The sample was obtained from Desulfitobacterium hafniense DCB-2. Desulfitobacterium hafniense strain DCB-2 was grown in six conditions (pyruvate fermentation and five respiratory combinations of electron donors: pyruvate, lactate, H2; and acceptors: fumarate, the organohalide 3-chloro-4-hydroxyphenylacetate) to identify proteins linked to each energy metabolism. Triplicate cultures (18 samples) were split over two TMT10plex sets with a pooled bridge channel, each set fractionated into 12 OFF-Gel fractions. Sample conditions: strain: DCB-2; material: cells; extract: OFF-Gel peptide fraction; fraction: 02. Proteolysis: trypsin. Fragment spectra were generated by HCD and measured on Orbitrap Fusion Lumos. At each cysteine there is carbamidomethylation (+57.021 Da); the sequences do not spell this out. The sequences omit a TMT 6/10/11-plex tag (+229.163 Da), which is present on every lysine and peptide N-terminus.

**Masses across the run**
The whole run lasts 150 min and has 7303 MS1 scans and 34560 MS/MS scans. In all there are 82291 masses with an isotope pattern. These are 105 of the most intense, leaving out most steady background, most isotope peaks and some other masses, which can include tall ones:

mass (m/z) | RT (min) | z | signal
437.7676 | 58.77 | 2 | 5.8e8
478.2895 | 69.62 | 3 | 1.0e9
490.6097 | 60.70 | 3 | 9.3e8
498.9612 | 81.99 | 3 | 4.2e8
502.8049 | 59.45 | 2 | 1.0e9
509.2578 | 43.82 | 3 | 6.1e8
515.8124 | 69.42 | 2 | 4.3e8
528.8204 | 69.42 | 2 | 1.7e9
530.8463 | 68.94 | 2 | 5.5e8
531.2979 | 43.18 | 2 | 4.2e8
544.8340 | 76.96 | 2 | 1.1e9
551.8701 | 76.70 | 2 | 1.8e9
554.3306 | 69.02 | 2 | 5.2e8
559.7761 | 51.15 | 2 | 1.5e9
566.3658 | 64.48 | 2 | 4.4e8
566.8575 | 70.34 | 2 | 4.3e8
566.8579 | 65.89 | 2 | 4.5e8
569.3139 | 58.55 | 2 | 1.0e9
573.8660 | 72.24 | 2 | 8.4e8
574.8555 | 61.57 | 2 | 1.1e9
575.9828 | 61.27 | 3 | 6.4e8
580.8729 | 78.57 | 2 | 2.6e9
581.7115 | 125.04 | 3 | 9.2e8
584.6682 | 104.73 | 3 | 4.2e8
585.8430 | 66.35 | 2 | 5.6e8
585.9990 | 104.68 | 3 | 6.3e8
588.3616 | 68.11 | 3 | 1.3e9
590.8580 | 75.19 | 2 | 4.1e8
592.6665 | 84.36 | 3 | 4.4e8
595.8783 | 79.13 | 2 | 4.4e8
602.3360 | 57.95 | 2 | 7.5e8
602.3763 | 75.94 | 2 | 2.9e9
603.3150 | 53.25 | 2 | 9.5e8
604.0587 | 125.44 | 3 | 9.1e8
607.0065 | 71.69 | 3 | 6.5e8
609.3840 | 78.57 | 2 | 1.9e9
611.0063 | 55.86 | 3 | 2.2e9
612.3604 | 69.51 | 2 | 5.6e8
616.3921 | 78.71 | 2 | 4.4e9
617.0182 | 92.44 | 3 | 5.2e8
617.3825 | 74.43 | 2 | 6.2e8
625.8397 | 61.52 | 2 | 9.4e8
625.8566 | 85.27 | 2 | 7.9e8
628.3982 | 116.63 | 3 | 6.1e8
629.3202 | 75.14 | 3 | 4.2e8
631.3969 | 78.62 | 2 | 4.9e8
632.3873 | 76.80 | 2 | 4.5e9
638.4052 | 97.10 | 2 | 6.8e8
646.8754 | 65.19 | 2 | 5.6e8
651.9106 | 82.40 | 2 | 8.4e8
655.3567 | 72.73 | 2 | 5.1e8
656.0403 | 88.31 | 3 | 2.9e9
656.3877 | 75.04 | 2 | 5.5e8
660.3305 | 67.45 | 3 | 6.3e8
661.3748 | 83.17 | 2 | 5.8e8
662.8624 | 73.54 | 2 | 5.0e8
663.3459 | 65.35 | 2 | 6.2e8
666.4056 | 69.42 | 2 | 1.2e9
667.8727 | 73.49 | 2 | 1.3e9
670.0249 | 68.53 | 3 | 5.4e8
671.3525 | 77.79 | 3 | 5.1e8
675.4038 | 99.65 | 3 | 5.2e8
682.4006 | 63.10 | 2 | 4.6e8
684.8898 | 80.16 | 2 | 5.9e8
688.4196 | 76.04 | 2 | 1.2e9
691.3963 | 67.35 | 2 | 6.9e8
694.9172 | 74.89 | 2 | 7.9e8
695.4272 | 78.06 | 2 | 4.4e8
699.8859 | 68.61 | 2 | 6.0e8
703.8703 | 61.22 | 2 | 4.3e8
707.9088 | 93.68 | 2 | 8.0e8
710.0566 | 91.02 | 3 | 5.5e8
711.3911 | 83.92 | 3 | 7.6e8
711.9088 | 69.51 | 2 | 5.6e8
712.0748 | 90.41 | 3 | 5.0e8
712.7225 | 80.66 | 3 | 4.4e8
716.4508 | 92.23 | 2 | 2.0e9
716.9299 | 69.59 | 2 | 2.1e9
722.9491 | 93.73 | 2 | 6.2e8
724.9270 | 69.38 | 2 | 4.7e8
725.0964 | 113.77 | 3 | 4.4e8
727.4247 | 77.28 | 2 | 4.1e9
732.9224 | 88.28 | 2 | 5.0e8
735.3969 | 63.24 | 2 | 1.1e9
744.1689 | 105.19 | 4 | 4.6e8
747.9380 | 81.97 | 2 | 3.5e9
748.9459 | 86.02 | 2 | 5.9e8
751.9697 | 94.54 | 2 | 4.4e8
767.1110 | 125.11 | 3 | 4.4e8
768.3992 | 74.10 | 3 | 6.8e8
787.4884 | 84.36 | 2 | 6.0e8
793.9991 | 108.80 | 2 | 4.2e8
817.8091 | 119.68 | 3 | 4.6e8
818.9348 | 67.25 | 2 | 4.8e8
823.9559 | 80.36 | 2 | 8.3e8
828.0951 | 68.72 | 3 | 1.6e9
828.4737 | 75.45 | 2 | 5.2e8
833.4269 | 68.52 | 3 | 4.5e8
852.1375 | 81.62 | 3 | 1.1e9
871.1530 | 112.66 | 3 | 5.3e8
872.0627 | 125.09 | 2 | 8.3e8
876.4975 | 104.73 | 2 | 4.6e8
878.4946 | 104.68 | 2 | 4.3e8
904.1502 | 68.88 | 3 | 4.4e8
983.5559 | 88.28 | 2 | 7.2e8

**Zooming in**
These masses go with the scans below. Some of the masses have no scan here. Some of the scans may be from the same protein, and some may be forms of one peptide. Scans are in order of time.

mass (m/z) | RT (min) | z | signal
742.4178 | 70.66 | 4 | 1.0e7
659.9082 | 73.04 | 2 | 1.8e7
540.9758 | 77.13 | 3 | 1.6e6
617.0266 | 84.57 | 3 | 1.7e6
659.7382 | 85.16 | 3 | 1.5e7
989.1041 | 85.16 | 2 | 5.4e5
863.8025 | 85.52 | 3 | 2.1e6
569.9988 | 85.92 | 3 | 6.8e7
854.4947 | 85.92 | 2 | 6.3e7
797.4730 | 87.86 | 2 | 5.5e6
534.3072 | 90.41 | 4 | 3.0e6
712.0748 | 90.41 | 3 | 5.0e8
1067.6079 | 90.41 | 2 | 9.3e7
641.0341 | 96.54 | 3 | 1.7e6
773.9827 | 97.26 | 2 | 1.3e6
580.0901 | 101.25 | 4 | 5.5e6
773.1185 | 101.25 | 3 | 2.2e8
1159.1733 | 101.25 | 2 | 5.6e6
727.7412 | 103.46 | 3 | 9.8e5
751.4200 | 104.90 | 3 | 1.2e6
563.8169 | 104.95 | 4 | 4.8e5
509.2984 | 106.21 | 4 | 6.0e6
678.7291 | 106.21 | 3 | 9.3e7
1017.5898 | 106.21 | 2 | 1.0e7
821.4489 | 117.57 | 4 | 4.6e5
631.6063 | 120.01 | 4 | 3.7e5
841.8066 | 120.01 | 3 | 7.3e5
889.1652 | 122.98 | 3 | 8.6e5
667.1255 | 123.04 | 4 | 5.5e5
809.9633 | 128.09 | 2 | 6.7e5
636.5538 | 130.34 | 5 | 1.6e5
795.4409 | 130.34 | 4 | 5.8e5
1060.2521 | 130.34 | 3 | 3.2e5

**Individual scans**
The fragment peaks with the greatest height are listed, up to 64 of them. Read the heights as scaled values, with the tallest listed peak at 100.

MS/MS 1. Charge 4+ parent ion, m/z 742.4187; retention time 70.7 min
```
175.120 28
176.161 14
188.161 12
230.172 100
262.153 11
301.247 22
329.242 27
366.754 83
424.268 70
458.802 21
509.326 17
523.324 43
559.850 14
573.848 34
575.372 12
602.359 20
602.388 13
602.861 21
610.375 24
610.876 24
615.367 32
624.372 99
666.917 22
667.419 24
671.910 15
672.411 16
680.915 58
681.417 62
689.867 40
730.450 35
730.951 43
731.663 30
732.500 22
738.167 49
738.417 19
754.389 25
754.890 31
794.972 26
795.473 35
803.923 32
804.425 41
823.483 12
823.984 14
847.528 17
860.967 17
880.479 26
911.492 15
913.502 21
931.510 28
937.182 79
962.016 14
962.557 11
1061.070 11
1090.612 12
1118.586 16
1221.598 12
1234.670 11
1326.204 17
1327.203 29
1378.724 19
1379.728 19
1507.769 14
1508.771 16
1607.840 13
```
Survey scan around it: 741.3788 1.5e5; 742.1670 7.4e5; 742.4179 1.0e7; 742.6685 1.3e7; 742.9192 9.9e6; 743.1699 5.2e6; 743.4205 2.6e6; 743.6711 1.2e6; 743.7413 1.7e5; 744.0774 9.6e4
First choice: VTKEETTIVEGSGSQDDIKSR
Confidence in the match: 99%
Source protein: Chaperonin GroEL (groEL, B8FNT7)
Peak annotations: 175.120 -> y1 | 262.153 -> y2 | 732.500 -> y4 | 366.754 -> y4^2 | 847.528 -> y5 | 424.268 -> y5^2 | 962.557 -> y6 | 1090.612 -> y7 | 1234.670 -> y9 | 1378.724 -> y11 | 689.867 -> y11^2 | 1507.769 -> y12 | 754.389 -> y12^2 | 803.923 -> y13^2 | 329.242 -> b1 | 458.802 -> b4^2 | 523.324 -> b5^2 | 573.848 -> b6^2 | 624.372 -> b7^2 | 680.915 -> b8^2 | 730.450 -> b9^2 | 794.972 -> b10^2 | 823.483 -> b11^2 | 931.510 -> b20^3 | 602.388 -> y3-17 | 615.367 -> b7-18^2 | 671.910 -> b8-18^2 | 301.247 -> a1 | 738.167 -> precursor-17^4 | 230.172 -> intact tag | 672.411 -> b8-18^2+i | 681.417 -> b8^2+i | 730.951 -> b9^2+i | 738.417 -> precursor-17^4+i | 754.890 -> y12^2+i | 795.473 -> b10^2+i | 804.425 -> y13^2+i | 823.984 -> b11^2+i | 1379.728 -> y11+i | 1508.771 -> y12+i

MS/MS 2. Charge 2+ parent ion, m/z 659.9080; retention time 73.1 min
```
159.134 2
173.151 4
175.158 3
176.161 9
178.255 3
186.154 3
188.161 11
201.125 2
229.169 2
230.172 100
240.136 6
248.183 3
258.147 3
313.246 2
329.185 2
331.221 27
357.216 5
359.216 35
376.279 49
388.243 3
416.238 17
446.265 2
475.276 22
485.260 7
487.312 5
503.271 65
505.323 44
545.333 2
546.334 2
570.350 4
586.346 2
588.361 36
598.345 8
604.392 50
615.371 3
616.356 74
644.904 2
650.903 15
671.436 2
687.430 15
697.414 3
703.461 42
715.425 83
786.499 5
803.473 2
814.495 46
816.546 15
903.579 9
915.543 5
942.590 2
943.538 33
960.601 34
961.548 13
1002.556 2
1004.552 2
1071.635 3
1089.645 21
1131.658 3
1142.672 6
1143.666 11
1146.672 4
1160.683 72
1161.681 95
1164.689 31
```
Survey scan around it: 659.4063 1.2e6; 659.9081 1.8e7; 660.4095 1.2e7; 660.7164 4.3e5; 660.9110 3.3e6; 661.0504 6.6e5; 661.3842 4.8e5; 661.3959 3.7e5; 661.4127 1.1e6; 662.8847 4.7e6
First choice: EGSIVVEK
Confidence in the match: 99%
Source protein: Chaperonin GroEL (groEL, B8FNT7)
Peak annotations: 376.279 -> y1 | 505.323 -> y2 | 604.392 -> y3 | 703.461 -> y4 | 816.546 -> y5 | 903.579 -> y6 | 960.601 -> y7 | 359.216 -> b1 | 416.238 -> b2 | 503.271 -> b3 | 616.356 -> b4 | 715.425 -> b5 | 814.495 -> b6 | 943.538 -> b7 | 487.312 -> y2-18 | 942.590 -> y7-18 | 485.260 -> b3-18 | 598.345 -> b4-18 | 697.414 -> b5-18 | 331.221 -> a1 | 388.243 -> a2 | 475.276 -> a3 | 588.361 -> a4 | 687.430 -> a5 | 786.499 -> a6 | 915.543 -> a7 | 650.903 -> precursor-18^2 | 201.125 -> int SI | 240.136 -> int GSI-18 | 258.147 -> int GSI | 357.216 -> int GSIV | 230.172 -> intact tag

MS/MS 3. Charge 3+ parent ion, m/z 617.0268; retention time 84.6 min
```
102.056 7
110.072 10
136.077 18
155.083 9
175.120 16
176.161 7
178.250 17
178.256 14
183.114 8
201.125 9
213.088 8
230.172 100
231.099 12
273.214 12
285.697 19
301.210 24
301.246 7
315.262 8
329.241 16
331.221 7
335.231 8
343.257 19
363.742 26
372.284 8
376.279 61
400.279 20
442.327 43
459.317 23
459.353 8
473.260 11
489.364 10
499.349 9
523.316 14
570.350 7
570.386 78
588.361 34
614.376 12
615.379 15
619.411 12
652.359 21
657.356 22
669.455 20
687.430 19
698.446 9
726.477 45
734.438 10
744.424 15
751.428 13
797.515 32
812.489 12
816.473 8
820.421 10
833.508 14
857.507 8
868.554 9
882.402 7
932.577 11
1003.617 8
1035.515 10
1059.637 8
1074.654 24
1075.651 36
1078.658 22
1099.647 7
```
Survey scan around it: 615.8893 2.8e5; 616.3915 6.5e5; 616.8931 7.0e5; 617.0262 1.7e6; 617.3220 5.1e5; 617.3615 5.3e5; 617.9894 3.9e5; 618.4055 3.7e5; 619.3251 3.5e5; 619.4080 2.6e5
First choice: VIQVGAATEVEM[Oxidation]K
Confidence in the match: 99%
Source protein: Chaperonin GroEL (groEL, B8FNT7)
Peak annotations: 376.279 -> y1 | 523.316 -> y2 | 652.359 -> y3 | 751.428 -> y4 | 329.241 -> b1 | 442.327 -> b2 | 570.386 -> b3 | 669.455 -> b4 | 726.477 -> b5 | 797.515 -> b6 | 868.554 -> b7 | 459.317 -> y2-64 | 588.361 -> y3-64 | 687.430 -> y4-64 | 816.473 -> y5-64 | 301.246 -> a1 | 102.056 -> Imm-E | 230.172 -> intact tag

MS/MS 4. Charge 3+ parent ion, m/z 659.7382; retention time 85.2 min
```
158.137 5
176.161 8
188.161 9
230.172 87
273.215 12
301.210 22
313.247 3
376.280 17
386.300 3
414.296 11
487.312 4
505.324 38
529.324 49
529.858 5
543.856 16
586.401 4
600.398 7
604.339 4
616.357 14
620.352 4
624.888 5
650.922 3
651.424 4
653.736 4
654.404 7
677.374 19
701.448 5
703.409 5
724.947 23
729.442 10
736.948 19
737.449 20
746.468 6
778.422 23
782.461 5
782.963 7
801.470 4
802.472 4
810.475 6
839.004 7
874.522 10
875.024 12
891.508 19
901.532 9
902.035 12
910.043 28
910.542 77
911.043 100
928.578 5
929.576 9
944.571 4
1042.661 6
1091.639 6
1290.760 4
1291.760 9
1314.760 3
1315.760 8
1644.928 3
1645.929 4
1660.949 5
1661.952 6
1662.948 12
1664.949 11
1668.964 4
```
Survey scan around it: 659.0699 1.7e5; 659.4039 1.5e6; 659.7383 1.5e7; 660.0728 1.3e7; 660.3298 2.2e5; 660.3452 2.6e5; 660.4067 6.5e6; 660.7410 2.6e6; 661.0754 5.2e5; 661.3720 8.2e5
First choice: ALDSLKLTGDEK
Confidence in the match: 99%
Source protein: Chaperonin GroEL (groEL, B8FNT7)
Peak annotations: 376.280 -> y1 | 505.324 -> y2 | 620.352 -> y3 | 677.374 -> y4 | 778.422 -> y5 | 891.508 -> y6 | 624.888 -> y7^2 | 724.947 -> y9^2 | 782.461 -> y10^2 | 839.004 -> y11^2 | 301.210 -> b1 | 414.296 -> b2 | 529.324 -> b3 | 616.357 -> b4 | 729.442 -> b5 | 543.856 -> b6^2 | 600.398 -> b7^2 | 650.922 -> b8^2 | 736.948 -> b10^2 | 801.470 -> b11^2 | 487.312 -> y2-18 | 273.215 -> a1 | 386.300 -> a2 | 701.448 -> a5 | 653.736 -> precursor-18^3 | 230.172 -> intact tag | 651.424 -> b8^2+i | 737.449 -> b10^2+i | 782.963 -> y10^2+i

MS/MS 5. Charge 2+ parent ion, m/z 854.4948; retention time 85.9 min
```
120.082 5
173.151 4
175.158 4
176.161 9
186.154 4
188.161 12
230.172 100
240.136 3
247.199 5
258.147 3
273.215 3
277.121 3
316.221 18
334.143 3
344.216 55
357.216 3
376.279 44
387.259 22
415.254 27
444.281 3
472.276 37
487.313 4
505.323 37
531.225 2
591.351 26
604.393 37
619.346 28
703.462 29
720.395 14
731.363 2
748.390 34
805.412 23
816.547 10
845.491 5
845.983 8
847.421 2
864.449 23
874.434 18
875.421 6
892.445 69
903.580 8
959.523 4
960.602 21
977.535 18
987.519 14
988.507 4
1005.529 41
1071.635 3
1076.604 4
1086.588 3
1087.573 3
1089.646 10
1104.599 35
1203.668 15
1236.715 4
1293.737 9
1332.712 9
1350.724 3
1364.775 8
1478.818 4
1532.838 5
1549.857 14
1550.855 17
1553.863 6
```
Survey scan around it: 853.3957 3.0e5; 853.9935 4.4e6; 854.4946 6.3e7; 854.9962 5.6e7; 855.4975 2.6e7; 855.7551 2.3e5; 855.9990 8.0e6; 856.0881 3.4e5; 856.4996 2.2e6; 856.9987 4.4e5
Compared with scan 2, the neutral mass is about 389.17 Da heavier. Shared peaks include scan 2's y1, y2, y3, y4, y5, y6 and y7. Moved by the same mass: that scan's b1 to 748.390 (b5 here), b2 to 805.412 (b6 here), b3 to 892.445 (b7 here), b4 to 1005.529 (b8 here), b5 to 1104.599 (b9 here).
First choice: NAGFEGSIVVEK
Confidence in the match: 99%
Source protein: Chaperonin GroEL (groEL, B8FNT7)
Peak annotations: 376.279 -> y1 | 505.323 -> y2 | 604.393 -> y3 | 703.462 -> y4 | 816.547 -> y5 | 903.580 -> y6 | 960.602 -> y7 | 1089.646 -> y8 | 1236.715 -> y9 | 1293.737 -> y10 | 1364.775 -> y11 | 344.216 -> b1 | 415.254 -> b2 | 472.276 -> b3 | 619.346 -> b4 | 748.390 -> b5 | 805.412 -> b6 | 892.445 -> b7 | 1005.529 -> b8 | 1104.599 -> b9 | 1203.668 -> b10 | 1332.712 -> b11 | 487.313 -> y2-18 | 1071.635 -> y8-18 | 731.363 -> b5-17 | 874.434 -> b7-18 | 875.421 -> b7-17 | 987.519 -> b8-18 | 988.507 -> b8-17 | 1086.588 -> b9-18 | 1087.573 -> b9-17 | 316.221 -> a1 | 387.259 -> a2 | 444.281 -> a3 | 591.351 -> a4 | 720.395 -> a5 | 864.449 -> a7 | 977.535 -> a8 | 1076.604 -> a9 | 845.491 -> precursor-18^2 | 845.983 -> precursor-17^2 | 240.136 -> int GSI-18 | 258.147 -> int GSI | 277.121 -> int FE | 334.143 -> int GFE | 357.216 -> int GSIV | 120.082 -> Imm-F | 230.172 -> intact tag

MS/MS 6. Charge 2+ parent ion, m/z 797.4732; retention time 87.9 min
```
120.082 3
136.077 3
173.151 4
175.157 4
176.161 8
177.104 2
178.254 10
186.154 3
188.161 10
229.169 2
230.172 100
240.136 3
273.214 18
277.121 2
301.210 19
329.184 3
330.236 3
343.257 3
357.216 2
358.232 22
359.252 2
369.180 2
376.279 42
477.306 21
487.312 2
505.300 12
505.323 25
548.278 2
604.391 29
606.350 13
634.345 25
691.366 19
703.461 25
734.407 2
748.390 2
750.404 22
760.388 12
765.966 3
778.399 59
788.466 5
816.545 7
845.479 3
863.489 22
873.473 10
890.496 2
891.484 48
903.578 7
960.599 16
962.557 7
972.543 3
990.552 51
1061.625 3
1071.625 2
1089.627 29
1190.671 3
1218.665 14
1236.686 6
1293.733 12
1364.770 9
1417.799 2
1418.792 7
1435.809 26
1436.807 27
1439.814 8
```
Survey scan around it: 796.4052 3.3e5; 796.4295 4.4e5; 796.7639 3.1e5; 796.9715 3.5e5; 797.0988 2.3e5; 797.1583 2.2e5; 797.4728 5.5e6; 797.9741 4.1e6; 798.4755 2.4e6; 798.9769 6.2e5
Relative to scan 5, this peptide measures about 114.04 Da lighter. The peaks in common include scan 5's y1, y2, y3, y4, y5, y6, y7 and y10. Shifted by that mass: scan 5's b2 to 301.210 (b1 here), b3 to 358.232 (b2 here), b4 to 505.300 (b3 here), b5 to 634.345 (b4 here), b6 to 691.366 (b5 here).
First choice: AGFEGSIVVEK
Confidence in the match: 99%
Source protein: Chaperonin GroEL (groEL, B8FNT7)
Peak annotations: 376.279 -> y1 | 505.323 -> y2 | 604.391 -> y3 | 703.461 -> y4 | 816.545 -> y5 | 903.578 -> y6 | 960.599 -> y7 | 1293.733 -> y10 | 301.210 -> b1 | 358.232 -> b2 | 505.300 -> b3 | 634.345 -> b4 | 691.366 -> b5 | 778.399 -> b6 | 891.484 -> b7 | 990.552 -> b8 | 1089.627 -> b9 | 1218.665 -> b10 | 359.252 -> y1-17 | 487.312 -> y2-18 | 1071.625 -> y8-18 | 760.388 -> b6-18 | 873.473 -> b7-18 | 972.543 -> b8-18 | 273.214 -> a1 | 330.236 -> a2 | 477.306 -> a3 | 606.350 -> a4 | 750.404 -> a6 | 863.489 -> a7 | 962.557 -> a8 | 1061.625 -> a9 | 1190.671 -> a10 | 788.466 -> precursor-18^2 | 277.121 -> int FE | 357.216 -> int GSIV | 120.082 -> Imm-F | 230.172 -> intact tag

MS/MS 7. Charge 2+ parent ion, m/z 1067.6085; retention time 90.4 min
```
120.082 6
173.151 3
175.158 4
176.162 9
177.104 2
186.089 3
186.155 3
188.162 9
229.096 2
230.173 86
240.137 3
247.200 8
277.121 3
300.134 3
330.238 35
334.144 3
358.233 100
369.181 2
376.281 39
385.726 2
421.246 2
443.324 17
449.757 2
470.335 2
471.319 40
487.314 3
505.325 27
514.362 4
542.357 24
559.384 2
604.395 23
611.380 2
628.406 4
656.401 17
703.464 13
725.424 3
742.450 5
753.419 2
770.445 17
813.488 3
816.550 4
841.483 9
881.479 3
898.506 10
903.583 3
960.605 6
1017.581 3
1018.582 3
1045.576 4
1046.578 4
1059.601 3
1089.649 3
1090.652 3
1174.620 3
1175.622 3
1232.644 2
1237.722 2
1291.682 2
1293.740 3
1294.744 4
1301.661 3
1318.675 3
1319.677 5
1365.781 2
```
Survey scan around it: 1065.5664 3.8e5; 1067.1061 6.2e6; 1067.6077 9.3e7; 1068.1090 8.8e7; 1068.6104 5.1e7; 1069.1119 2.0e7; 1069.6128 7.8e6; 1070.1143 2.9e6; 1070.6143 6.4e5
Compared with scan 5, the neutral mass is about 426.23 Da heavier. The peaks in common include scan 5's y2, y3, y4, y5, y6, y7, y8 and y10. Shifted by that mass: scan 5's b1 to 770.445 (b5 here), b2 to 841.483 (b6 here), b3 to 898.506 (b7 here), b4 to 1045.576 (b8 here), b5 to 1174.620 (b9 here).
First choice: QIANNAGFEGSIVVEK
Confidence in the match: 99%
Source protein: Chaperonin GroEL (groEL, B8FNT7)
Peak annotations: 376.281 -> y1 | 505.325 -> y2 | 604.395 -> y3 | 703.464 -> y4 | 816.550 -> y5 | 903.583 -> y6 | 960.605 -> y7 | 1089.649 -> y8 | 1293.740 -> y10 | 358.233 -> b1 | 471.319 -> b2 | 542.357 -> b3 | 656.401 -> b4 | 770.445 -> b5 | 841.483 -> b6 | 898.506 -> b7 | 1045.576 -> b8 | 1174.620 -> b9 | 1318.675 -> b11 | 487.314 -> y2-18 | 753.419 -> b5-17 | 881.479 -> b7-17 | 1301.661 -> b11-17 | 330.238 -> a1 | 443.324 -> a2 | 514.362 -> a3 | 628.406 -> a4 | 742.450 -> a5 | 813.488 -> a6 | 1017.581 -> a8 | 186.089 -> int AN | 229.096 -> int NN | 277.121 -> int FE | 300.134 -> int ANN | 334.144 -> int GFE | 120.082 -> Imm-F | 230.173 -> intact tag | 1018.582 -> a8+i | 1046.578 -> b8+i | 1090.652 -> y8+i | 1175.622 -> b9+i | 1294.744 -> y10+i | 1319.677 -> b11+i

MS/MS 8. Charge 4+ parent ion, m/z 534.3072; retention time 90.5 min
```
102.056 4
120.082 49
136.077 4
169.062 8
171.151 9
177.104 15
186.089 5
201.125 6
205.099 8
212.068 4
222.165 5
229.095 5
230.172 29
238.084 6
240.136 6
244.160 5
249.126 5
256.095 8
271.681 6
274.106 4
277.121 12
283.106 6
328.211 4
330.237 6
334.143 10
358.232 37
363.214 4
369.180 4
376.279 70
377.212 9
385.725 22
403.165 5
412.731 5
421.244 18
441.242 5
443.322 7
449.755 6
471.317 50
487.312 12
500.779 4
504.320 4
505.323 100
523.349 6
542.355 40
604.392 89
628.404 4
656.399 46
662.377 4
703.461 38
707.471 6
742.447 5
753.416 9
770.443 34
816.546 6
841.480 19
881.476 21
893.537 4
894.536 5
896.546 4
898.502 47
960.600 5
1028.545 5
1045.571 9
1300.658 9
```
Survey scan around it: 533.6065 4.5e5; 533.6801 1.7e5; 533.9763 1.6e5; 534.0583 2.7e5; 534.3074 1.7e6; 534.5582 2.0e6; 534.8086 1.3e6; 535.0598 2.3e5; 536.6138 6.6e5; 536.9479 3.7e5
The same neutral mass as scan 7, at another charge and at about the same time. The peaks in common include that scan's b7, b8, y1, y2, y3, y4, y5 and y7.
First choice: QIANNAGFEGSIVVEK
Confidence in the match: 99%
Source protein: Chaperonin GroEL (groEL, B8FNT7)
Peak annotations: 376.279 -> y1 | 505.323 -> y2 | 604.392 -> y3 | 703.461 -> y4 | 816.546 -> y5 | 960.600 -> y7 | 358.232 -> b1 | 471.317 -> b2 | 542.355 -> b3 | 656.399 -> b4 | 770.443 -> b5 | 841.480 -> b6 | 898.502 -> b7 | 1045.571 -> b8 | 487.312 -> y2-18 | 244.160 -> y2-18^2 | 753.416 -> b5-17 | 881.476 -> b7-17 | 1028.545 -> b8-17 | 1300.658 -> b11-18 | 330.237 -> a1 | 443.322 -> a2 | 628.404 -> a4 | 742.447 -> a5 | 177.104 -> int GF-28 | 186.089 -> int AN | 201.125 -> int SI | 205.099 -> int GF | 229.095 -> int NN | 249.126 -> int FE-28 | 256.095 -> int EGS-18 | 274.106 -> int EGS | 277.121 -> int FE | 334.143 -> int GFE | 102.056 -> Imm-E | 120.082 -> Imm-F | 230.172 -> intact tag

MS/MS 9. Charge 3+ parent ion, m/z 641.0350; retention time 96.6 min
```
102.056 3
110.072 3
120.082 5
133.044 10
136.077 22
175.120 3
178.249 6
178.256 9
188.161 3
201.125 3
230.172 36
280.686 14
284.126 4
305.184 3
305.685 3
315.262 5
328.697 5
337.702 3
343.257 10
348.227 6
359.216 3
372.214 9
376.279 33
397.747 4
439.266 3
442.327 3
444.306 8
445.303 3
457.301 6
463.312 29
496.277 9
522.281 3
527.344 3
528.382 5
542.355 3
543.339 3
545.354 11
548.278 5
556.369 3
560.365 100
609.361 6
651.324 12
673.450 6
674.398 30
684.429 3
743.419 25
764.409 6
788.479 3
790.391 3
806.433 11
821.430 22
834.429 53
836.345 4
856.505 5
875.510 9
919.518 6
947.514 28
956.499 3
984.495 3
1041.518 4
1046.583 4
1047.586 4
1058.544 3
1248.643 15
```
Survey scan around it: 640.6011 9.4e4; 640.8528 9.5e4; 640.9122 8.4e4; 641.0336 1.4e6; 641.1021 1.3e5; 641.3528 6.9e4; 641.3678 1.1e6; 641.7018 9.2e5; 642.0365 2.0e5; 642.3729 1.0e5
First choice: LTTECLVSDIPSK
Confidence in the match: 99%
Source protein: Chaperonin GroEL (groEL, B8FNT7)
Peak annotations: 376.279 -> y1 | 463.312 -> y2 | 560.365 -> y3 | 280.686 -> y3^2 | 673.450 -> y4 | 788.479 -> y5 | 875.510 -> y6 | 343.257 -> b1 | 444.306 -> b2 | 545.354 -> b3 | 674.398 -> b4 | 834.429 -> b5 | 947.514 -> b6 | 1046.583 -> b7 | 1248.643 -> b9 | 445.303 -> y2-18 | 542.355 -> y3-18 | 543.339 -> y3-17 | 527.344 -> b3-18 | 315.262 -> a1 | 806.433 -> a5 | 919.518 -> a6 | 102.056 -> Imm-E | 133.044 -> Imm-C(cam) | 230.172 -> intact tag | 1047.586 -> b7+i

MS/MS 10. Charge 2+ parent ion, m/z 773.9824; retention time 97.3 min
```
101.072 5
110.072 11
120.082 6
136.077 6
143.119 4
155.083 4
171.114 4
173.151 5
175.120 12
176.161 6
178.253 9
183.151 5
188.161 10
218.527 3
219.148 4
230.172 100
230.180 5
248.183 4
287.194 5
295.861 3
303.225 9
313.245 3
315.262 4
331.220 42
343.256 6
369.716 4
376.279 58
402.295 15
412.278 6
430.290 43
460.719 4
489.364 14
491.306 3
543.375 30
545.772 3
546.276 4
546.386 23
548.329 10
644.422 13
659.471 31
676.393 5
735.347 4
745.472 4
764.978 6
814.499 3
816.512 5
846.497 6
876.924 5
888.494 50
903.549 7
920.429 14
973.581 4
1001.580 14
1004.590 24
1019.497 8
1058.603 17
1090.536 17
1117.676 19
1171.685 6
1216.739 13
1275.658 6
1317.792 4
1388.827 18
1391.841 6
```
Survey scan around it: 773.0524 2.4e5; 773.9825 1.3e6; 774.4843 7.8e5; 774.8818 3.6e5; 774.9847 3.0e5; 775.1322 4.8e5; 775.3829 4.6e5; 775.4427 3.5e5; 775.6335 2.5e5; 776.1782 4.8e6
First choice: TVITEDLGLK
Confidence in the match: 99%
Source protein: Chaperonin GroEL (groEL, B8FNT7)
Peak annotations: 376.279 -> y1 | 489.364 -> y2 | 546.386 -> y3 | 659.471 -> y4 | 903.549 -> y6 | 1004.590 -> y7 | 1117.676 -> y8 | 1216.739 -> y9 | 331.220 -> b1 | 430.290 -> b2 | 543.375 -> b3 | 644.422 -> b4 | 888.494 -> b6 | 1001.580 -> b7 | 1058.603 -> b8 | 1171.685 -> b9 | 412.278 -> b2-18 | 303.225 -> a1 | 402.295 -> a2 | 973.581 -> a7 | 764.978 -> precursor-18^2 | 143.119 -> int LG-28 | 171.114 -> int LG | 230.172 -> intact tag

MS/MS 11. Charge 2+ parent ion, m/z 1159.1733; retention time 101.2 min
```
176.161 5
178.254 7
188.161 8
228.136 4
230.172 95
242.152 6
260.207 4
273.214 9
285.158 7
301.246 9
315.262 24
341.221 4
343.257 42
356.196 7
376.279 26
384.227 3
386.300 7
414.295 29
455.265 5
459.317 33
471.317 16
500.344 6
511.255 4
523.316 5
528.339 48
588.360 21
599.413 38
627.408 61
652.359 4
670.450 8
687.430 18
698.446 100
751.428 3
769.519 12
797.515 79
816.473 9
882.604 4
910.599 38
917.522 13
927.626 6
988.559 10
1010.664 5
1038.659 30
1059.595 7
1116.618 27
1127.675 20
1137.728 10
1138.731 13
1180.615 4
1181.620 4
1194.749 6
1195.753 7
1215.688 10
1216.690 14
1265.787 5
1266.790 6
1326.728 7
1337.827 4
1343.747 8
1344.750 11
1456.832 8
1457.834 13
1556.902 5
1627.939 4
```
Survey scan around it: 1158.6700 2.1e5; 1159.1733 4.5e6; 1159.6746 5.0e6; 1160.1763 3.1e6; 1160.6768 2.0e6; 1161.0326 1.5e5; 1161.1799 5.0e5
Against scan 3, the neutral mass is about 468.27 Da heavier. Shared peaks include that scan's y1, y2, y3 and y4. Moved by the same mass: scan 3's b1 to 797.515 (b7 here), b2 to 910.599 (b8 here), b3 to 1038.659 (b9 here), b4 to 1137.728 (b10 here), b5 to 1194.749 (b11 here).
First choice: LAGGVAVIQVGAATEVEM[Oxidation]K
Confidence in the match: 99%
Source protein: Chaperonin GroEL (groEL, B8FNT7)
Peak annotations: 376.279 -> y1 | 523.316 -> y2 | 652.359 -> y3 | 751.428 -> y4 | 1180.615 -> y9 | 343.257 -> b1 | 414.295 -> b2 | 471.317 -> b3 | 528.339 -> b4 | 627.408 -> b5 | 698.446 -> b6 | 797.515 -> b7 | 910.599 -> b8 | 1038.659 -> b9 | 1137.728 -> b10 | 1194.749 -> b11 | 1265.787 -> b12 | 459.317 -> y2-64 | 588.360 -> y3-64 | 687.430 -> y4-64 | 816.473 -> y5-64 | 917.522 -> y6-64 | 988.559 -> y7-64 | 1059.595 -> y8-64 | 1116.618 -> y9-64 | 1215.688 -> y10-64 | 1343.747 -> y11-64 | 1456.832 -> y12-64 | 315.262 -> a1 | 386.300 -> a2 | 500.344 -> a4 | 599.413 -> a5 | 670.450 -> a6 | 769.519 -> a7 | 882.604 -> a8 | 1010.664 -> a9 | 228.136 -> int QV | 242.152 -> int IQ | 285.158 -> int QVG | 341.221 -> int VIQ | 356.196 -> int QVGA | 230.172 -> intact tag | 1138.731 -> b10+i | 1181.620 -> y9+i | 1195.753 -> b11+i | 1216.690 -> y10-64+i | 1266.790 -> b12+i | 1344.750 -> y11-64+i | 1457.834 -> y12-64+i

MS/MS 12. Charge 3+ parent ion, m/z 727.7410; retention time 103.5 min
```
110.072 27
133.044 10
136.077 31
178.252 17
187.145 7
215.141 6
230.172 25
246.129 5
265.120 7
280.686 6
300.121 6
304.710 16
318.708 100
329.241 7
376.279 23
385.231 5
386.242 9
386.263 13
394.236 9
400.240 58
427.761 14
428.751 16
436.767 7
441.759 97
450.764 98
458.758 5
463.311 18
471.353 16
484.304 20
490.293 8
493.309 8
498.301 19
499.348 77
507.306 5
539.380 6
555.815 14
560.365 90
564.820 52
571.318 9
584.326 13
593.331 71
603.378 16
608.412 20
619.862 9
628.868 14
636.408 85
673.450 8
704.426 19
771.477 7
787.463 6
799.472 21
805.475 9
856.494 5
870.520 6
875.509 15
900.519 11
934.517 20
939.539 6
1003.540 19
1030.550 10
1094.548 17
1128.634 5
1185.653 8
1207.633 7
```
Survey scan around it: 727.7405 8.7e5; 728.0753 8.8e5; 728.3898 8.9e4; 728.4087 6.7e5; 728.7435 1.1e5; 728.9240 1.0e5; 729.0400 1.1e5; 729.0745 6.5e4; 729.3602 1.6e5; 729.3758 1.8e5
Relative to scan 9, this peptide measures about 260.12 Da heavier. Recurring here: scan 9's y1, y2, y3, y3^2, y4 and y6. Shifted by that mass: scan 9's b1 to 603.378 (b3 here), b2 to 704.426 (b4 here), b3 to 805.475 (b5 here), b4 to 934.517 (b6 here), b5 to 1094.548 (b7 here).
First choice: M[Oxidation]LLTTECLVSDIPSK
Confidence in the match: 99%
Source protein: Chaperonin GroEL (groEL, B8FNT7)
Peak annotations: 376.279 -> y1 | 463.311 -> y2 | 560.365 -> y3 | 280.686 -> y3^2 | 673.450 -> y4 | 875.509 -> y6 | 490.293 -> b2 | 603.378 -> b3 | 704.426 -> b4 | 805.475 -> b5 | 934.517 -> b6 | 1094.548 -> b7 | 1207.633 -> b8 | 539.380 -> b3-64 | 787.463 -> b5-18 | 870.520 -> b6-64 | 1030.550 -> b7-64 | 133.044 -> Imm-C(cam) | 230.172 -> intact tag

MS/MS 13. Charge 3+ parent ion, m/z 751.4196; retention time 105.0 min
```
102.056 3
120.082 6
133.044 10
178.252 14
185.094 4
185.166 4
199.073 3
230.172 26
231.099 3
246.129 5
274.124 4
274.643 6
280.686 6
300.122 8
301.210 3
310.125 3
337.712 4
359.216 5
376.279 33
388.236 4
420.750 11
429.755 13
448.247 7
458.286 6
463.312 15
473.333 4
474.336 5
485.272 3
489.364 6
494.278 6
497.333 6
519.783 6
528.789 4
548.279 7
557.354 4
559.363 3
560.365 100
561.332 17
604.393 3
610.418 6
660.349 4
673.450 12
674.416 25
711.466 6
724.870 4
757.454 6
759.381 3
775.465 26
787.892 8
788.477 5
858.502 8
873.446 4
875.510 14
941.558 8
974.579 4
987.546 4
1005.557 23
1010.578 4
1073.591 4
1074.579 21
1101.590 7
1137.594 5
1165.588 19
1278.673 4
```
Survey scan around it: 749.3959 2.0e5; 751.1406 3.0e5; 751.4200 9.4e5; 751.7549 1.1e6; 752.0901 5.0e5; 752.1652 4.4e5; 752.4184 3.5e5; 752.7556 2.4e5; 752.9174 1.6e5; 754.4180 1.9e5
Against scan 12, this peptide measures about 71.04 Da heavier. The peaks in common include scan 12's y1, y2, y3, y3^2, y4 and y6. Shifted by that mass: that scan's b2 to 561.332 (b3 here), b3 to 674.416 (b4 here), b4 to 775.465 (b5 here), b6 to 1005.557 (b7 here), b7 to 1165.588 (b8 here).
First choice: AM[Oxidation]LLTTECLVSDIPSK
Confidence in the match: 99%
Source protein: Chaperonin GroEL (groEL, B8FNT7)
Peak annotations: 376.279 -> y1 | 463.312 -> y2 | 560.365 -> y3 | 280.686 -> y3^2 | 673.450 -> y4 | 788.477 -> y5 | 875.510 -> y6 | 974.579 -> y7 | 301.210 -> b1 | 448.247 -> b2 | 561.332 -> b3 | 674.416 -> b4 | 775.465 -> b5 | 1005.557 -> b7 | 1165.588 -> b8 | 1278.673 -> b9 | 497.333 -> b3-64 | 610.418 -> b4-64 | 711.466 -> b5-64 | 757.454 -> b5-18 | 858.502 -> b6-18 | 941.558 -> b7-64 | 987.546 -> b7-18 | 1101.590 -> b8-64 | 1137.594 -> a8 | 185.094 -> int PS | 231.099 -> int TE | 246.129 -> int CL-28 | 274.124 -> int CL | 102.056 -> Imm-E | 133.044 -> Imm-C(cam) | 230.172 -> intact tag

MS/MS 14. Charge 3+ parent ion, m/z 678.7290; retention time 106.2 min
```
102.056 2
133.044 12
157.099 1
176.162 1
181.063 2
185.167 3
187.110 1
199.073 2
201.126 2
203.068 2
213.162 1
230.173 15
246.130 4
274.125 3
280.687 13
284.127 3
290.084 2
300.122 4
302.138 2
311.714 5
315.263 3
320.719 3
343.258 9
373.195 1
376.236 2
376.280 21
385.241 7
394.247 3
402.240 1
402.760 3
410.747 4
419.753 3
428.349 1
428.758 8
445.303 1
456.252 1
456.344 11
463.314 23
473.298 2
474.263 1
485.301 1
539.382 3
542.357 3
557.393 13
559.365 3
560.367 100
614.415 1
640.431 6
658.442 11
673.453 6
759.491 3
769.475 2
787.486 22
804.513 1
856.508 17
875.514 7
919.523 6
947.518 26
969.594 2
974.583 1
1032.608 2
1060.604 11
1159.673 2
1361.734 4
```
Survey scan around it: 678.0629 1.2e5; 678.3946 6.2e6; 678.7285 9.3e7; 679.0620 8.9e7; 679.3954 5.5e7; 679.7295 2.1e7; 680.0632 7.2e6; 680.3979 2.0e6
Compared with scan 9, this peptide measures about 113.08 Da heavier. Recurring here: that scan's b1, y1, y2, y3, y3^2, y4 and y6. Shifted by that mass: scan 9's b2 to 557.393 (b3 here), b3 to 658.442 (b4 here), b4 to 787.486 (b5 here), b5 to 947.518 (b6 here), b6 to 1060.604 (b7 here).
First choice: LLTTECLVSDIPSK
Confidence in the match: 99%
Source protein: Chaperonin GroEL (groEL, B8FNT7)
Peak annotations: 376.280 -> y1 | 463.314 -> y2 | 560.367 -> y3 | 280.687 -> y3^2 | 673.453 -> y4 | 875.514 -> y6 | 974.583 -> y7 | 343.258 -> b1 | 456.344 -> b2 | 557.393 -> b3 | 658.442 -> b4 | 787.486 -> b5 | 947.518 -> b6 | 1060.604 -> b7 | 1159.673 -> b8 | 1361.734 -> b10 | 445.303 -> y2-18 | 542.357 -> y3-18 | 539.382 -> b3-18 | 640.431 -> b4-18 | 769.475 -> b5-18 | 315.263 -> a1 | 428.349 -> a2 | 759.491 -> a5 | 919.523 -> a6 | 1032.608 -> a7 | 185.167 -> int LV-28 | 187.110 -> int VS | 203.068 -> int SD | 213.162 -> int LV | 246.130 -> int CL-28 | 274.125 -> int CL | 284.127 -> int VSD-18 | 290.084 -> int EC | 302.138 -> int VSD | 373.195 -> int CLV | 102.056 -> Imm-E | 133.044 -> Imm-C(cam) | 230.173 -> intact tag

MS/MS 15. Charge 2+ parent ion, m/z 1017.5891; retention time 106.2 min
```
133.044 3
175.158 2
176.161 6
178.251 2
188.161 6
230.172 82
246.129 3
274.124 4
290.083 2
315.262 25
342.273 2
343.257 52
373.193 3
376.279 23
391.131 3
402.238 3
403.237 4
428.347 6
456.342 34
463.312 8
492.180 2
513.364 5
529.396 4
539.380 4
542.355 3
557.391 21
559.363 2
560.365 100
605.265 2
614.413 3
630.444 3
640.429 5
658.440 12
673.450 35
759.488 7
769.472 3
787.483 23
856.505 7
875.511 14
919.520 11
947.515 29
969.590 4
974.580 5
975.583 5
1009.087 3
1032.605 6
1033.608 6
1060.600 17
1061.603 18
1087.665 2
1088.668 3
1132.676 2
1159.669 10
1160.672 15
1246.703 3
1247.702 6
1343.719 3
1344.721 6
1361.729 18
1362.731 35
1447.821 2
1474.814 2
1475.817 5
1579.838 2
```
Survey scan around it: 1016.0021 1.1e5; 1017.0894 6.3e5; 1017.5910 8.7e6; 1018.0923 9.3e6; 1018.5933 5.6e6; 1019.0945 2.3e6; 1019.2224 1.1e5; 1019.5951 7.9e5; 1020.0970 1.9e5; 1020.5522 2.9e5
Same neutral mass as scan 14, at another charge and at about the same time. Shared peaks include that scan's b8, b10, y1, y2, y3, y4, y6 and y7.
First choice: LLTTECLVSDIPSK
Confidence in the match: 99%
Source protein: Chaperonin GroEL (groEL, B8FNT7)
Peak annotations: 376.279 -> y1 | 463.312 -> y2 | 560.365 -> y3 | 673.450 -> y4 | 875.511 -> y6 | 974.580 -> y7 | 1087.665 -> y8 | 1247.702 -> y9 | 343.257 -> b1 | 456.342 -> b2 | 557.391 -> b3 | 658.440 -> b4 | 787.483 -> b5 | 947.515 -> b6 | 1060.600 -> b7 | 1159.669 -> b8 | 1246.703 -> b9 | 1361.729 -> b10 | 1474.814 -> b11 | 542.355 -> y3-18 | 539.380 -> b3-18 | 640.429 -> b4-18 | 769.472 -> b5-18 | 1343.719 -> b10-18 | 315.262 -> a1 | 428.347 -> a2 | 529.396 -> a3 | 630.444 -> a4 | 759.488 -> a5 | 919.520 -> a6 | 1032.605 -> a7 | 246.129 -> int CL-28 | 274.124 -> int CL | 290.083 -> int EC | 373.193 -> int CLV | 391.131 -> int TEC | 492.180 -> int TTEC | 133.044 -> Imm-C(cam) | 230.172 -> intact tag | 975.583 -> y7+i | 1033.608 -> a7+i | 1061.603 -> b7+i | 1088.668 -> y8+i

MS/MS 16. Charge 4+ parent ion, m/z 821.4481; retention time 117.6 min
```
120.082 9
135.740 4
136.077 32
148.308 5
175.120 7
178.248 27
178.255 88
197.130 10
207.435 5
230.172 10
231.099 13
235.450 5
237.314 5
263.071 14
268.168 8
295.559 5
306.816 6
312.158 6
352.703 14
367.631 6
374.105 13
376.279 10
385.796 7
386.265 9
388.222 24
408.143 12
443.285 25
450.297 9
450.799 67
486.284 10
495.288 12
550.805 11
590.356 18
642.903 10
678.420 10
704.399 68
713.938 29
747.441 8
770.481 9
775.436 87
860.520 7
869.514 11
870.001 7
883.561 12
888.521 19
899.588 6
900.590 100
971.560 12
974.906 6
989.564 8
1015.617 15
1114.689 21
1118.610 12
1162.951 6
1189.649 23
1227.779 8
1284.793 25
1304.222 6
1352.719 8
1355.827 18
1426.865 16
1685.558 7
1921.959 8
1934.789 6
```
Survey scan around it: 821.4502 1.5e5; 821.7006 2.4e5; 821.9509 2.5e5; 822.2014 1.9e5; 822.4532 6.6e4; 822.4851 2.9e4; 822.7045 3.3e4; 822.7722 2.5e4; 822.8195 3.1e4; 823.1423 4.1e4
First choice: GVGFNALTEAYEDM[Oxidation]IAAGIVDPAKVTR
Confidence in the match: 99%
Source protein: Chaperonin GroEL (groEL, B8FNT7)
Peak annotations: 175.120 -> y1 | 900.590 -> y6 | 450.799 -> y6^2 | 1015.617 -> y7 | 1114.689 -> y8 | 1227.779 -> y9 | 1284.793 -> y10 | 642.903 -> y10^2 | 1355.827 -> y11 | 678.420 -> y11^2 | 1426.865 -> y12 | 713.938 -> y12^2 | 770.481 -> y13^2 | 386.265 -> b2 | 443.285 -> b3 | 590.356 -> b4 | 704.399 -> b5 | 775.436 -> b6 | 888.521 -> b7 | 989.564 -> b8 | 1118.610 -> b9 | 1189.649 -> b10 | 1352.719 -> b11 | 883.561 -> y6-17 | 971.560 -> b8-18 | 747.441 -> a6 | 860.520 -> a7 | 231.099 -> int TE | 263.071 -> int DM[Oxidation] | 312.158 -> int VDP | 408.143 -> int YED | 120.082 -> Imm-F | 136.077 -> Imm-Y | 230.172 -> intact tag

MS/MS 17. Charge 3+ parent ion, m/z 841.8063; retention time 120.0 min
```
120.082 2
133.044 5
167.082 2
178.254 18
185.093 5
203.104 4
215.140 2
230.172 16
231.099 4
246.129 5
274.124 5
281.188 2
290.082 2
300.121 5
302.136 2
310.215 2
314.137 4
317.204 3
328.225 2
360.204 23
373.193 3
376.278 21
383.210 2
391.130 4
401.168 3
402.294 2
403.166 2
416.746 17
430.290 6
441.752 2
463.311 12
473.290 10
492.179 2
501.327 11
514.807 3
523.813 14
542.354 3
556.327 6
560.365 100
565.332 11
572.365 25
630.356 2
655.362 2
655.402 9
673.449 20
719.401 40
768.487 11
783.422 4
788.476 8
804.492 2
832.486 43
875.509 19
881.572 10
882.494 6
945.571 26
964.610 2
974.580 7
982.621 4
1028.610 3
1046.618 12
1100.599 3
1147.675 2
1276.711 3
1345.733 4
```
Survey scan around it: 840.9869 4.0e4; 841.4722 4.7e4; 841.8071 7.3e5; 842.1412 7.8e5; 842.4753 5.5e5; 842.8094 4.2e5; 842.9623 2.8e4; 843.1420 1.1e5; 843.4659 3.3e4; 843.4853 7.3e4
Compared with scan 13, the neutral mass is about 271.16 Da heavier. Recurring here: that scan's y1, y2, y3, y4, y5, y6 and y7. Moved by the same mass: that scan's b1 to 572.365 (b4 here), b2 to 719.401 (b5 here), b3 to 832.486 (b6 here), b4 to 945.571 (b7 here), b5 to 1046.618 (b8 here).
First choice: SIAAM[Oxidation]LLTTECLVSDIPSK
Confidence in the match: 99%
Source protein: Chaperonin GroEL (groEL, B8FNT7)
Peak annotations: 376.278 -> y1 | 463.311 -> y2 | 560.365 -> y3 | 673.449 -> y4 | 788.476 -> y5 | 875.509 -> y6 | 974.580 -> y7 | 317.204 -> b1 | 430.290 -> b2 | 501.327 -> b3 | 572.365 -> b4 | 719.401 -> b5 | 832.486 -> b6 | 945.571 -> b7 | 1046.618 -> b8 | 1147.675 -> b9 | 1276.711 -> b10 | 542.354 -> y3-18 | 328.225 -> y4-18^2 | 655.402 -> b5-64 | 768.487 -> b6-64 | 881.572 -> b7-64 | 982.621 -> b8-64 | 1028.610 -> b8-18 | 402.294 -> a2 | 804.492 -> a6 | 167.082 -> int PS-18 | 185.093 -> int PS | 203.104 -> int TT | 215.140 -> int LT | 231.099 -> int TE | 246.129 -> int CL-28 | 274.124 -> int CL | 290.082 -> int EC | 302.136 -> int VSD | 373.193 -> int CLV | 391.130 -> int TEC | 403.166 -> int ECL | 492.179 -> int TTEC | 133.044 -> Imm-C(cam) | 230.172 -> intact tag

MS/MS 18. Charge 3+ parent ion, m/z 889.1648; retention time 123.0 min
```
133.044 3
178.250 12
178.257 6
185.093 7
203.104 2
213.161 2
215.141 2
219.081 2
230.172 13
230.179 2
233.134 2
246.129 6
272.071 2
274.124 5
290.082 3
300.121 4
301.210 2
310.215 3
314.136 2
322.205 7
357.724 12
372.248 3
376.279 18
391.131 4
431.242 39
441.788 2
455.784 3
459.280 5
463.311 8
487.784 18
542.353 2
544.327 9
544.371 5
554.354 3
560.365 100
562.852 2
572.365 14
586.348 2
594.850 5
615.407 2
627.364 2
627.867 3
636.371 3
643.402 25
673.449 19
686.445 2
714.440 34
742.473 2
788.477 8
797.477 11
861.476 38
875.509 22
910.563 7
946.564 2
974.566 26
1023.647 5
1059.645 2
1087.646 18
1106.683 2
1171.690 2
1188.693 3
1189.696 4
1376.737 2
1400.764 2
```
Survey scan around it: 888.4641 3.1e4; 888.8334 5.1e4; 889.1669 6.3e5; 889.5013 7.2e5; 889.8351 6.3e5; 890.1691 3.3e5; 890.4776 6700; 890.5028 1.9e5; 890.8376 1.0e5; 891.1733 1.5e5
Against scan 17, this peptide measures about 142.08 Da heavier. Shared peaks include that scan's y1, y2, y3, y4, y5 and y6. Shifted by that mass: scan 17's b1 to 459.280 (b3 here), b2 to 572.365 (b4 here), b3 to 643.402 (b5 here), b4 to 714.440 (b6 here), b5 to 861.476 (b7 here).
First choice: AASIAAM[Oxidation]LLTTECLVSDIPSK
Confidence in the match: 95%
Source protein: Chaperonin GroEL (groEL, B8FNT7)
Peak annotations: 376.279 -> y1 | 463.311 -> y2 | 560.365 -> y3 | 673.449 -> y4 | 788.477 -> y5 | 875.509 -> y6 | 1376.737 -> y10 | 301.210 -> b1 | 372.248 -> b2 | 459.280 -> b3 | 572.365 -> b4 | 643.402 -> b5 | 714.440 -> b6 | 861.476 -> b7 | 974.566 -> b8 | 1087.646 -> b9 | 1188.693 -> b10 | 542.353 -> y3-18 | 554.354 -> b4-18 | 797.477 -> b7-64 | 910.563 -> b8-64 | 1023.647 -> b9-64 | 1400.764 -> b12-18 | 544.371 -> a4 | 615.407 -> a5 | 686.445 -> a6 | 946.564 -> a8 | 1059.645 -> a9 | 185.093 -> int PS | 203.104 -> int TT | 213.161 -> int LV | 215.141 -> int LT | 219.081 -> int AM[Oxidation] | 246.129 -> int CL-28 | 272.071 -> int EC-18 | 274.124 -> int CL | 290.082 -> int EC | 391.131 -> int TEC | 133.044 -> Imm-C(cam) | 230.172 -> intact tag | 1189.696 -> b10+i

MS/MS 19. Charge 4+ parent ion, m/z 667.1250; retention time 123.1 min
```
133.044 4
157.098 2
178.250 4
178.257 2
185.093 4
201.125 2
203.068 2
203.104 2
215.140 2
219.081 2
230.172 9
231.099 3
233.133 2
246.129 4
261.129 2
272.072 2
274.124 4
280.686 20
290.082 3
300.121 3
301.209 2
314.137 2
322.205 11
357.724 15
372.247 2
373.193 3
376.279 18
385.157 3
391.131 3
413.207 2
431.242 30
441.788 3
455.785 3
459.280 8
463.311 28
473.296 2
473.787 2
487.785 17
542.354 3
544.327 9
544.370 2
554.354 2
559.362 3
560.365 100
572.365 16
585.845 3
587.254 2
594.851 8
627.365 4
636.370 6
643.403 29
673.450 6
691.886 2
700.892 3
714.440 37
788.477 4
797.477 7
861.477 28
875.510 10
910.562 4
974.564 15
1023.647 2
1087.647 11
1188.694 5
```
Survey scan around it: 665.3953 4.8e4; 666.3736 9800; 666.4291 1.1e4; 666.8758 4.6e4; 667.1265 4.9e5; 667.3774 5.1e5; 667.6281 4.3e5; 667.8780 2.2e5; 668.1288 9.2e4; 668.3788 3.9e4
The same neutral mass as scan 18, in a different charge state and at about the same time. The peaks in common include that scan's b9, b10, y1, y2, y3, y4, y5 and y6.
First choice: AASIAAM[Oxidation]LLTTECLVSDIPSK
Confidence in the match: 95%
Source protein: Chaperonin GroEL (groEL, B8FNT7)
Peak annotations: 376.279 -> y1 | 463.311 -> y2 | 560.365 -> y3 | 280.686 -> y3^2 | 673.450 -> y4 | 788.477 -> y5 | 875.510 -> y6 | 301.209 -> b1 | 372.247 -> b2 | 459.280 -> b3 | 572.365 -> b4 | 643.403 -> b5 | 714.440 -> b6 | 861.477 -> b7 | 974.564 -> b8 | 1087.647 -> b9 | 1188.694 -> b10 | 542.354 -> y3-18 | 554.354 -> b4-18 | 797.477 -> b7-64 | 910.562 -> b8-64 | 1023.647 -> b9-64 | 544.370 -> a4 | 157.098 -> int PS-28 | 185.093 -> int PS | 201.125 -> int SI | 203.068 -> int SD | 203.104 -> int TT | 215.140 -> int LT | 219.081 -> int AM[Oxidation] | 231.099 -> int TE | 233.133 -> int M[Oxidation]L-28 | 246.129 -> int CL-28 | 261.129 -> int M[Oxidation]L | 272.072 -> int EC-18 | 274.124 -> int CL | 290.082 -> int EC | 373.193 -> int CLV | 391.131 -> int TEC | 413.207 -> int SDIP | 133.044 -> Imm-C(cam) | 230.172 -> intact tag

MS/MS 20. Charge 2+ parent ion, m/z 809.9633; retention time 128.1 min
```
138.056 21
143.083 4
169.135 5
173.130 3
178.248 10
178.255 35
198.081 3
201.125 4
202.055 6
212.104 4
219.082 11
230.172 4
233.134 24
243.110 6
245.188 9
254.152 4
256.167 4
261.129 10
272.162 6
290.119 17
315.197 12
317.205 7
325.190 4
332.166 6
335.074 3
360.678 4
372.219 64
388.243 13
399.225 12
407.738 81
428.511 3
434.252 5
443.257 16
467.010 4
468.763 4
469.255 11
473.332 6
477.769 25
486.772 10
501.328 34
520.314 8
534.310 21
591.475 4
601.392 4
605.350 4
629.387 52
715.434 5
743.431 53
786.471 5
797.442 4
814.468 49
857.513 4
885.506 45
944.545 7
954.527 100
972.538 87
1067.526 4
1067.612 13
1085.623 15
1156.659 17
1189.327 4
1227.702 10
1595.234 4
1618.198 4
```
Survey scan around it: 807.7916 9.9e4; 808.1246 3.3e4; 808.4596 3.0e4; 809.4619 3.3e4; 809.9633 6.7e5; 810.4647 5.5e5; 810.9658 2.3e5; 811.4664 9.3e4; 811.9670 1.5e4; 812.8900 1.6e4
First choice: SALQNAASIAAM[Oxidation]LL
Confidence in the match: 99%
Source protein: Chaperonin GroEL (groEL, B8FNT7)
Peak annotations: 245.188 -> y2 | 317.205 -> b1 | 388.243 -> b2 | 501.328 -> b3 | 629.387 -> b4 | 743.431 -> b5 | 814.468 -> b6 | 885.506 -> b7 | 972.538 -> b8 | 1085.623 -> b9 | 1156.659 -> b10 | 1227.702 -> b11 | 797.442 -> b6-17 | 954.527 -> b8-18 | 1067.612 -> b9-18 | 473.332 -> a3 | 601.392 -> a4 | 715.434 -> a5 | 786.471 -> a6 | 857.513 -> a7 | 944.545 -> a8 | 143.083 -> int AA | 173.130 -> int SI-28 | 201.125 -> int SI | 219.082 -> int AM[Oxidation] | 233.134 -> int M[Oxidation]L-28 | 243.110 -> int QN | 254.152 -> int ASI-18 | 256.167 -> int IAA | 261.129 -> int M[Oxidation]L | 272.162 -> int ASI | 290.119 -> int AAM[Oxidation] | 332.166 -> int AM[Oxidation]L | 230.172 -> intact tag

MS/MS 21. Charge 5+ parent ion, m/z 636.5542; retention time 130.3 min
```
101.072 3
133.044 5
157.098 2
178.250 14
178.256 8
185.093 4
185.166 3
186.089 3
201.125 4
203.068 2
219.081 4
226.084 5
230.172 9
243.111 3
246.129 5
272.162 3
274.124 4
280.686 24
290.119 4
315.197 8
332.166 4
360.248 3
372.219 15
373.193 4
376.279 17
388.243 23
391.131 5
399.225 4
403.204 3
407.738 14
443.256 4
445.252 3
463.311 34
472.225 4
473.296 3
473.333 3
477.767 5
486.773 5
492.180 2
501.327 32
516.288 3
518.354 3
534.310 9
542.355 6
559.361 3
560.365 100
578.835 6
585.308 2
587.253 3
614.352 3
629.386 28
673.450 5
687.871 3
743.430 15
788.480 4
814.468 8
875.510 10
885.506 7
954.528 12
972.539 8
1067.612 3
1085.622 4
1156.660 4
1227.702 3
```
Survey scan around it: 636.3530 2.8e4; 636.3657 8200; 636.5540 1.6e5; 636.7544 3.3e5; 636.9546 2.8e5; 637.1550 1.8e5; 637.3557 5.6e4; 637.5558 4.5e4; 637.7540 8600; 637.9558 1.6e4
Against scan 18, the neutral mass is about 513.26 Da heavier. Shared peaks include scan 18's y1, y2, y3, y4, y5 and y6. Moved by the same mass: that scan's b1 to 814.468 (b6 here), b2 to 885.506 (b7 here), b3 to 972.539 (b8 here), b4 to 1085.622 (b9 here), b5 to 1156.660 (b10 here).
First choice: SALQNAASIAAM[Oxidation]LLTTECLVSDIPSK
Confidence in the match: 99%
Source protein: Chaperonin GroEL (groEL, B8FNT7)
Peak annotations: 376.279 -> y1 | 463.311 -> y2 | 560.365 -> y3 | 280.686 -> y3^2 | 673.450 -> y4 | 788.480 -> y5 | 875.510 -> y6 | 388.243 -> b2 | 501.327 -> b3 | 629.386 -> b4 | 743.430 -> b5 | 814.468 -> b6 | 885.506 -> b7 | 972.539 -> b8 | 1085.622 -> b9 | 1156.660 -> b10 | 1227.702 -> b11 | 542.355 -> y3-18 | 954.528 -> b8-18 | 1067.612 -> b9-18 | 360.248 -> a2 | 473.333 -> a3 | 157.098 -> int PS-28 | 185.093 -> int PS | 186.089 -> int NA | 201.125 -> int SI | 203.068 -> int SD | 219.081 -> int AM[Oxidation] | 243.111 -> int QN | 246.129 -> int CL-28 | 272.162 -> int ASI | 274.124 -> int CL | 290.119 -> int AAM[Oxidation] | 332.166 -> int AM[Oxidation]L | 373.193 -> int CLV | 391.131 -> int TEC | 403.204 -> int IAAM[Oxidation] | 445.252 -> int AM[Oxidation]LL | 492.180 -> int TTEC | 101.072 -> Imm-Q | 133.044 -> Imm-C(cam) | 230.172 -> intact tag

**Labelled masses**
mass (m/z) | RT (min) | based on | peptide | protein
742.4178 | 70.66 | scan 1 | VTKEETTIVEGSGSQDDIKSR | groEL
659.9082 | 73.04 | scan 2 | EGSIVVEK | groEL
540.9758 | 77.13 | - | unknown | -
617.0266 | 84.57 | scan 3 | VIQVGAATEVEM[Oxidation]K | groEL
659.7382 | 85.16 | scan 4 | ALDSLKLTGDEK | groEL
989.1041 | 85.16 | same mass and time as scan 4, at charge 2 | ALDSLKLTGDEK | groEL
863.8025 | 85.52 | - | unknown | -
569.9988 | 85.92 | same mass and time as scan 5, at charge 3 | NAGFEGSIVVEK | groEL
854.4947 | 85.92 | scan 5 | NAGFEGSIVVEK | groEL
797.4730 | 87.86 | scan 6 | AGFEGSIVVEK | groEL
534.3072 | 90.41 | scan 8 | QIANNAGFEGSIVVEK | groEL
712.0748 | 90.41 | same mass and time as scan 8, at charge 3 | QIANNAGFEGSIVVEK | groEL
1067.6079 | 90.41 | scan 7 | QIANNAGFEGSIVVEK | groEL
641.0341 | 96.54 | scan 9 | LTTECLVSDIPSK | groEL
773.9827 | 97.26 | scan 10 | TVITEDLGLK | groEL
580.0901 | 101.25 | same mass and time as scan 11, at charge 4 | LAGGVAVIQVGAATEVEM[Oxidation]K | groEL
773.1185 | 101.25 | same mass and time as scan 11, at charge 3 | LAGGVAVIQVGAATEVEM[Oxidation]K | groEL
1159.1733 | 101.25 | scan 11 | LAGGVAVIQVGAATEVEM[Oxidation]K | groEL
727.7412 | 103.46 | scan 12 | M[Oxidation]LLTTECLVSDIPSK | groEL
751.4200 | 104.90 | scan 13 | AM[Oxidation]LLTTECLVSDIPSK | groEL
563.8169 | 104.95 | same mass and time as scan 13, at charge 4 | AM[Oxidation]LLTTECLVSDIPSK | groEL
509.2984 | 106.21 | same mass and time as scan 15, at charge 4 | LLTTECLVSDIPSK | groEL
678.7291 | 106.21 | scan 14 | LLTTECLVSDIPSK | groEL
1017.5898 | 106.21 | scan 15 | LLTTECLVSDIPSK | groEL
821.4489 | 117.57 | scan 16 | GVGFNALTEAYEDM[Oxidation]IAAGIVDPAKVTR | groEL
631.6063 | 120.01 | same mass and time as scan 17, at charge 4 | SIAAM[Oxidation]LLTTECLVSDIPSK | groEL
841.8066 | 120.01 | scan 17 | SIAAM[Oxidation]LLTTECLVSDIPSK | groEL
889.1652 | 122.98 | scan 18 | AASIAAM[Oxidation]LLTTECLVSDIPSK | groEL
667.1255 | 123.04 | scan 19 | AASIAAM[Oxidation]LLTTECLVSDIPSK | groEL
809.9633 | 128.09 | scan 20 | SALQNAASIAAM[Oxidation]LL | groEL
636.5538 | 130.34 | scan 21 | SALQNAASIAAM[Oxidation]LLTTECLVSDIPSK | groEL
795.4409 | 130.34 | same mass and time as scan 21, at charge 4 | SALQNAASIAAM[Oxidation]LLTTECLVSDIPSK | groEL
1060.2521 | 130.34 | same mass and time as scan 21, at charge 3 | SALQNAASIAAM[Oxidation]LLTTECLVSDIPSK | groEL

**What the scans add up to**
- Scans 1, 2, 3, 4, 5, 6, 7, 8, 9, 10, 11, 12, 13, 14, 15, 16, 17, 18, 19, 20 and 21: 18 peptides of Chaperonin GroEL (groEL, B8FNT7). These scans cover residues 297-306, 323-343, 370-388, 423-434, 450-465 and 472-524 of its 544 residues.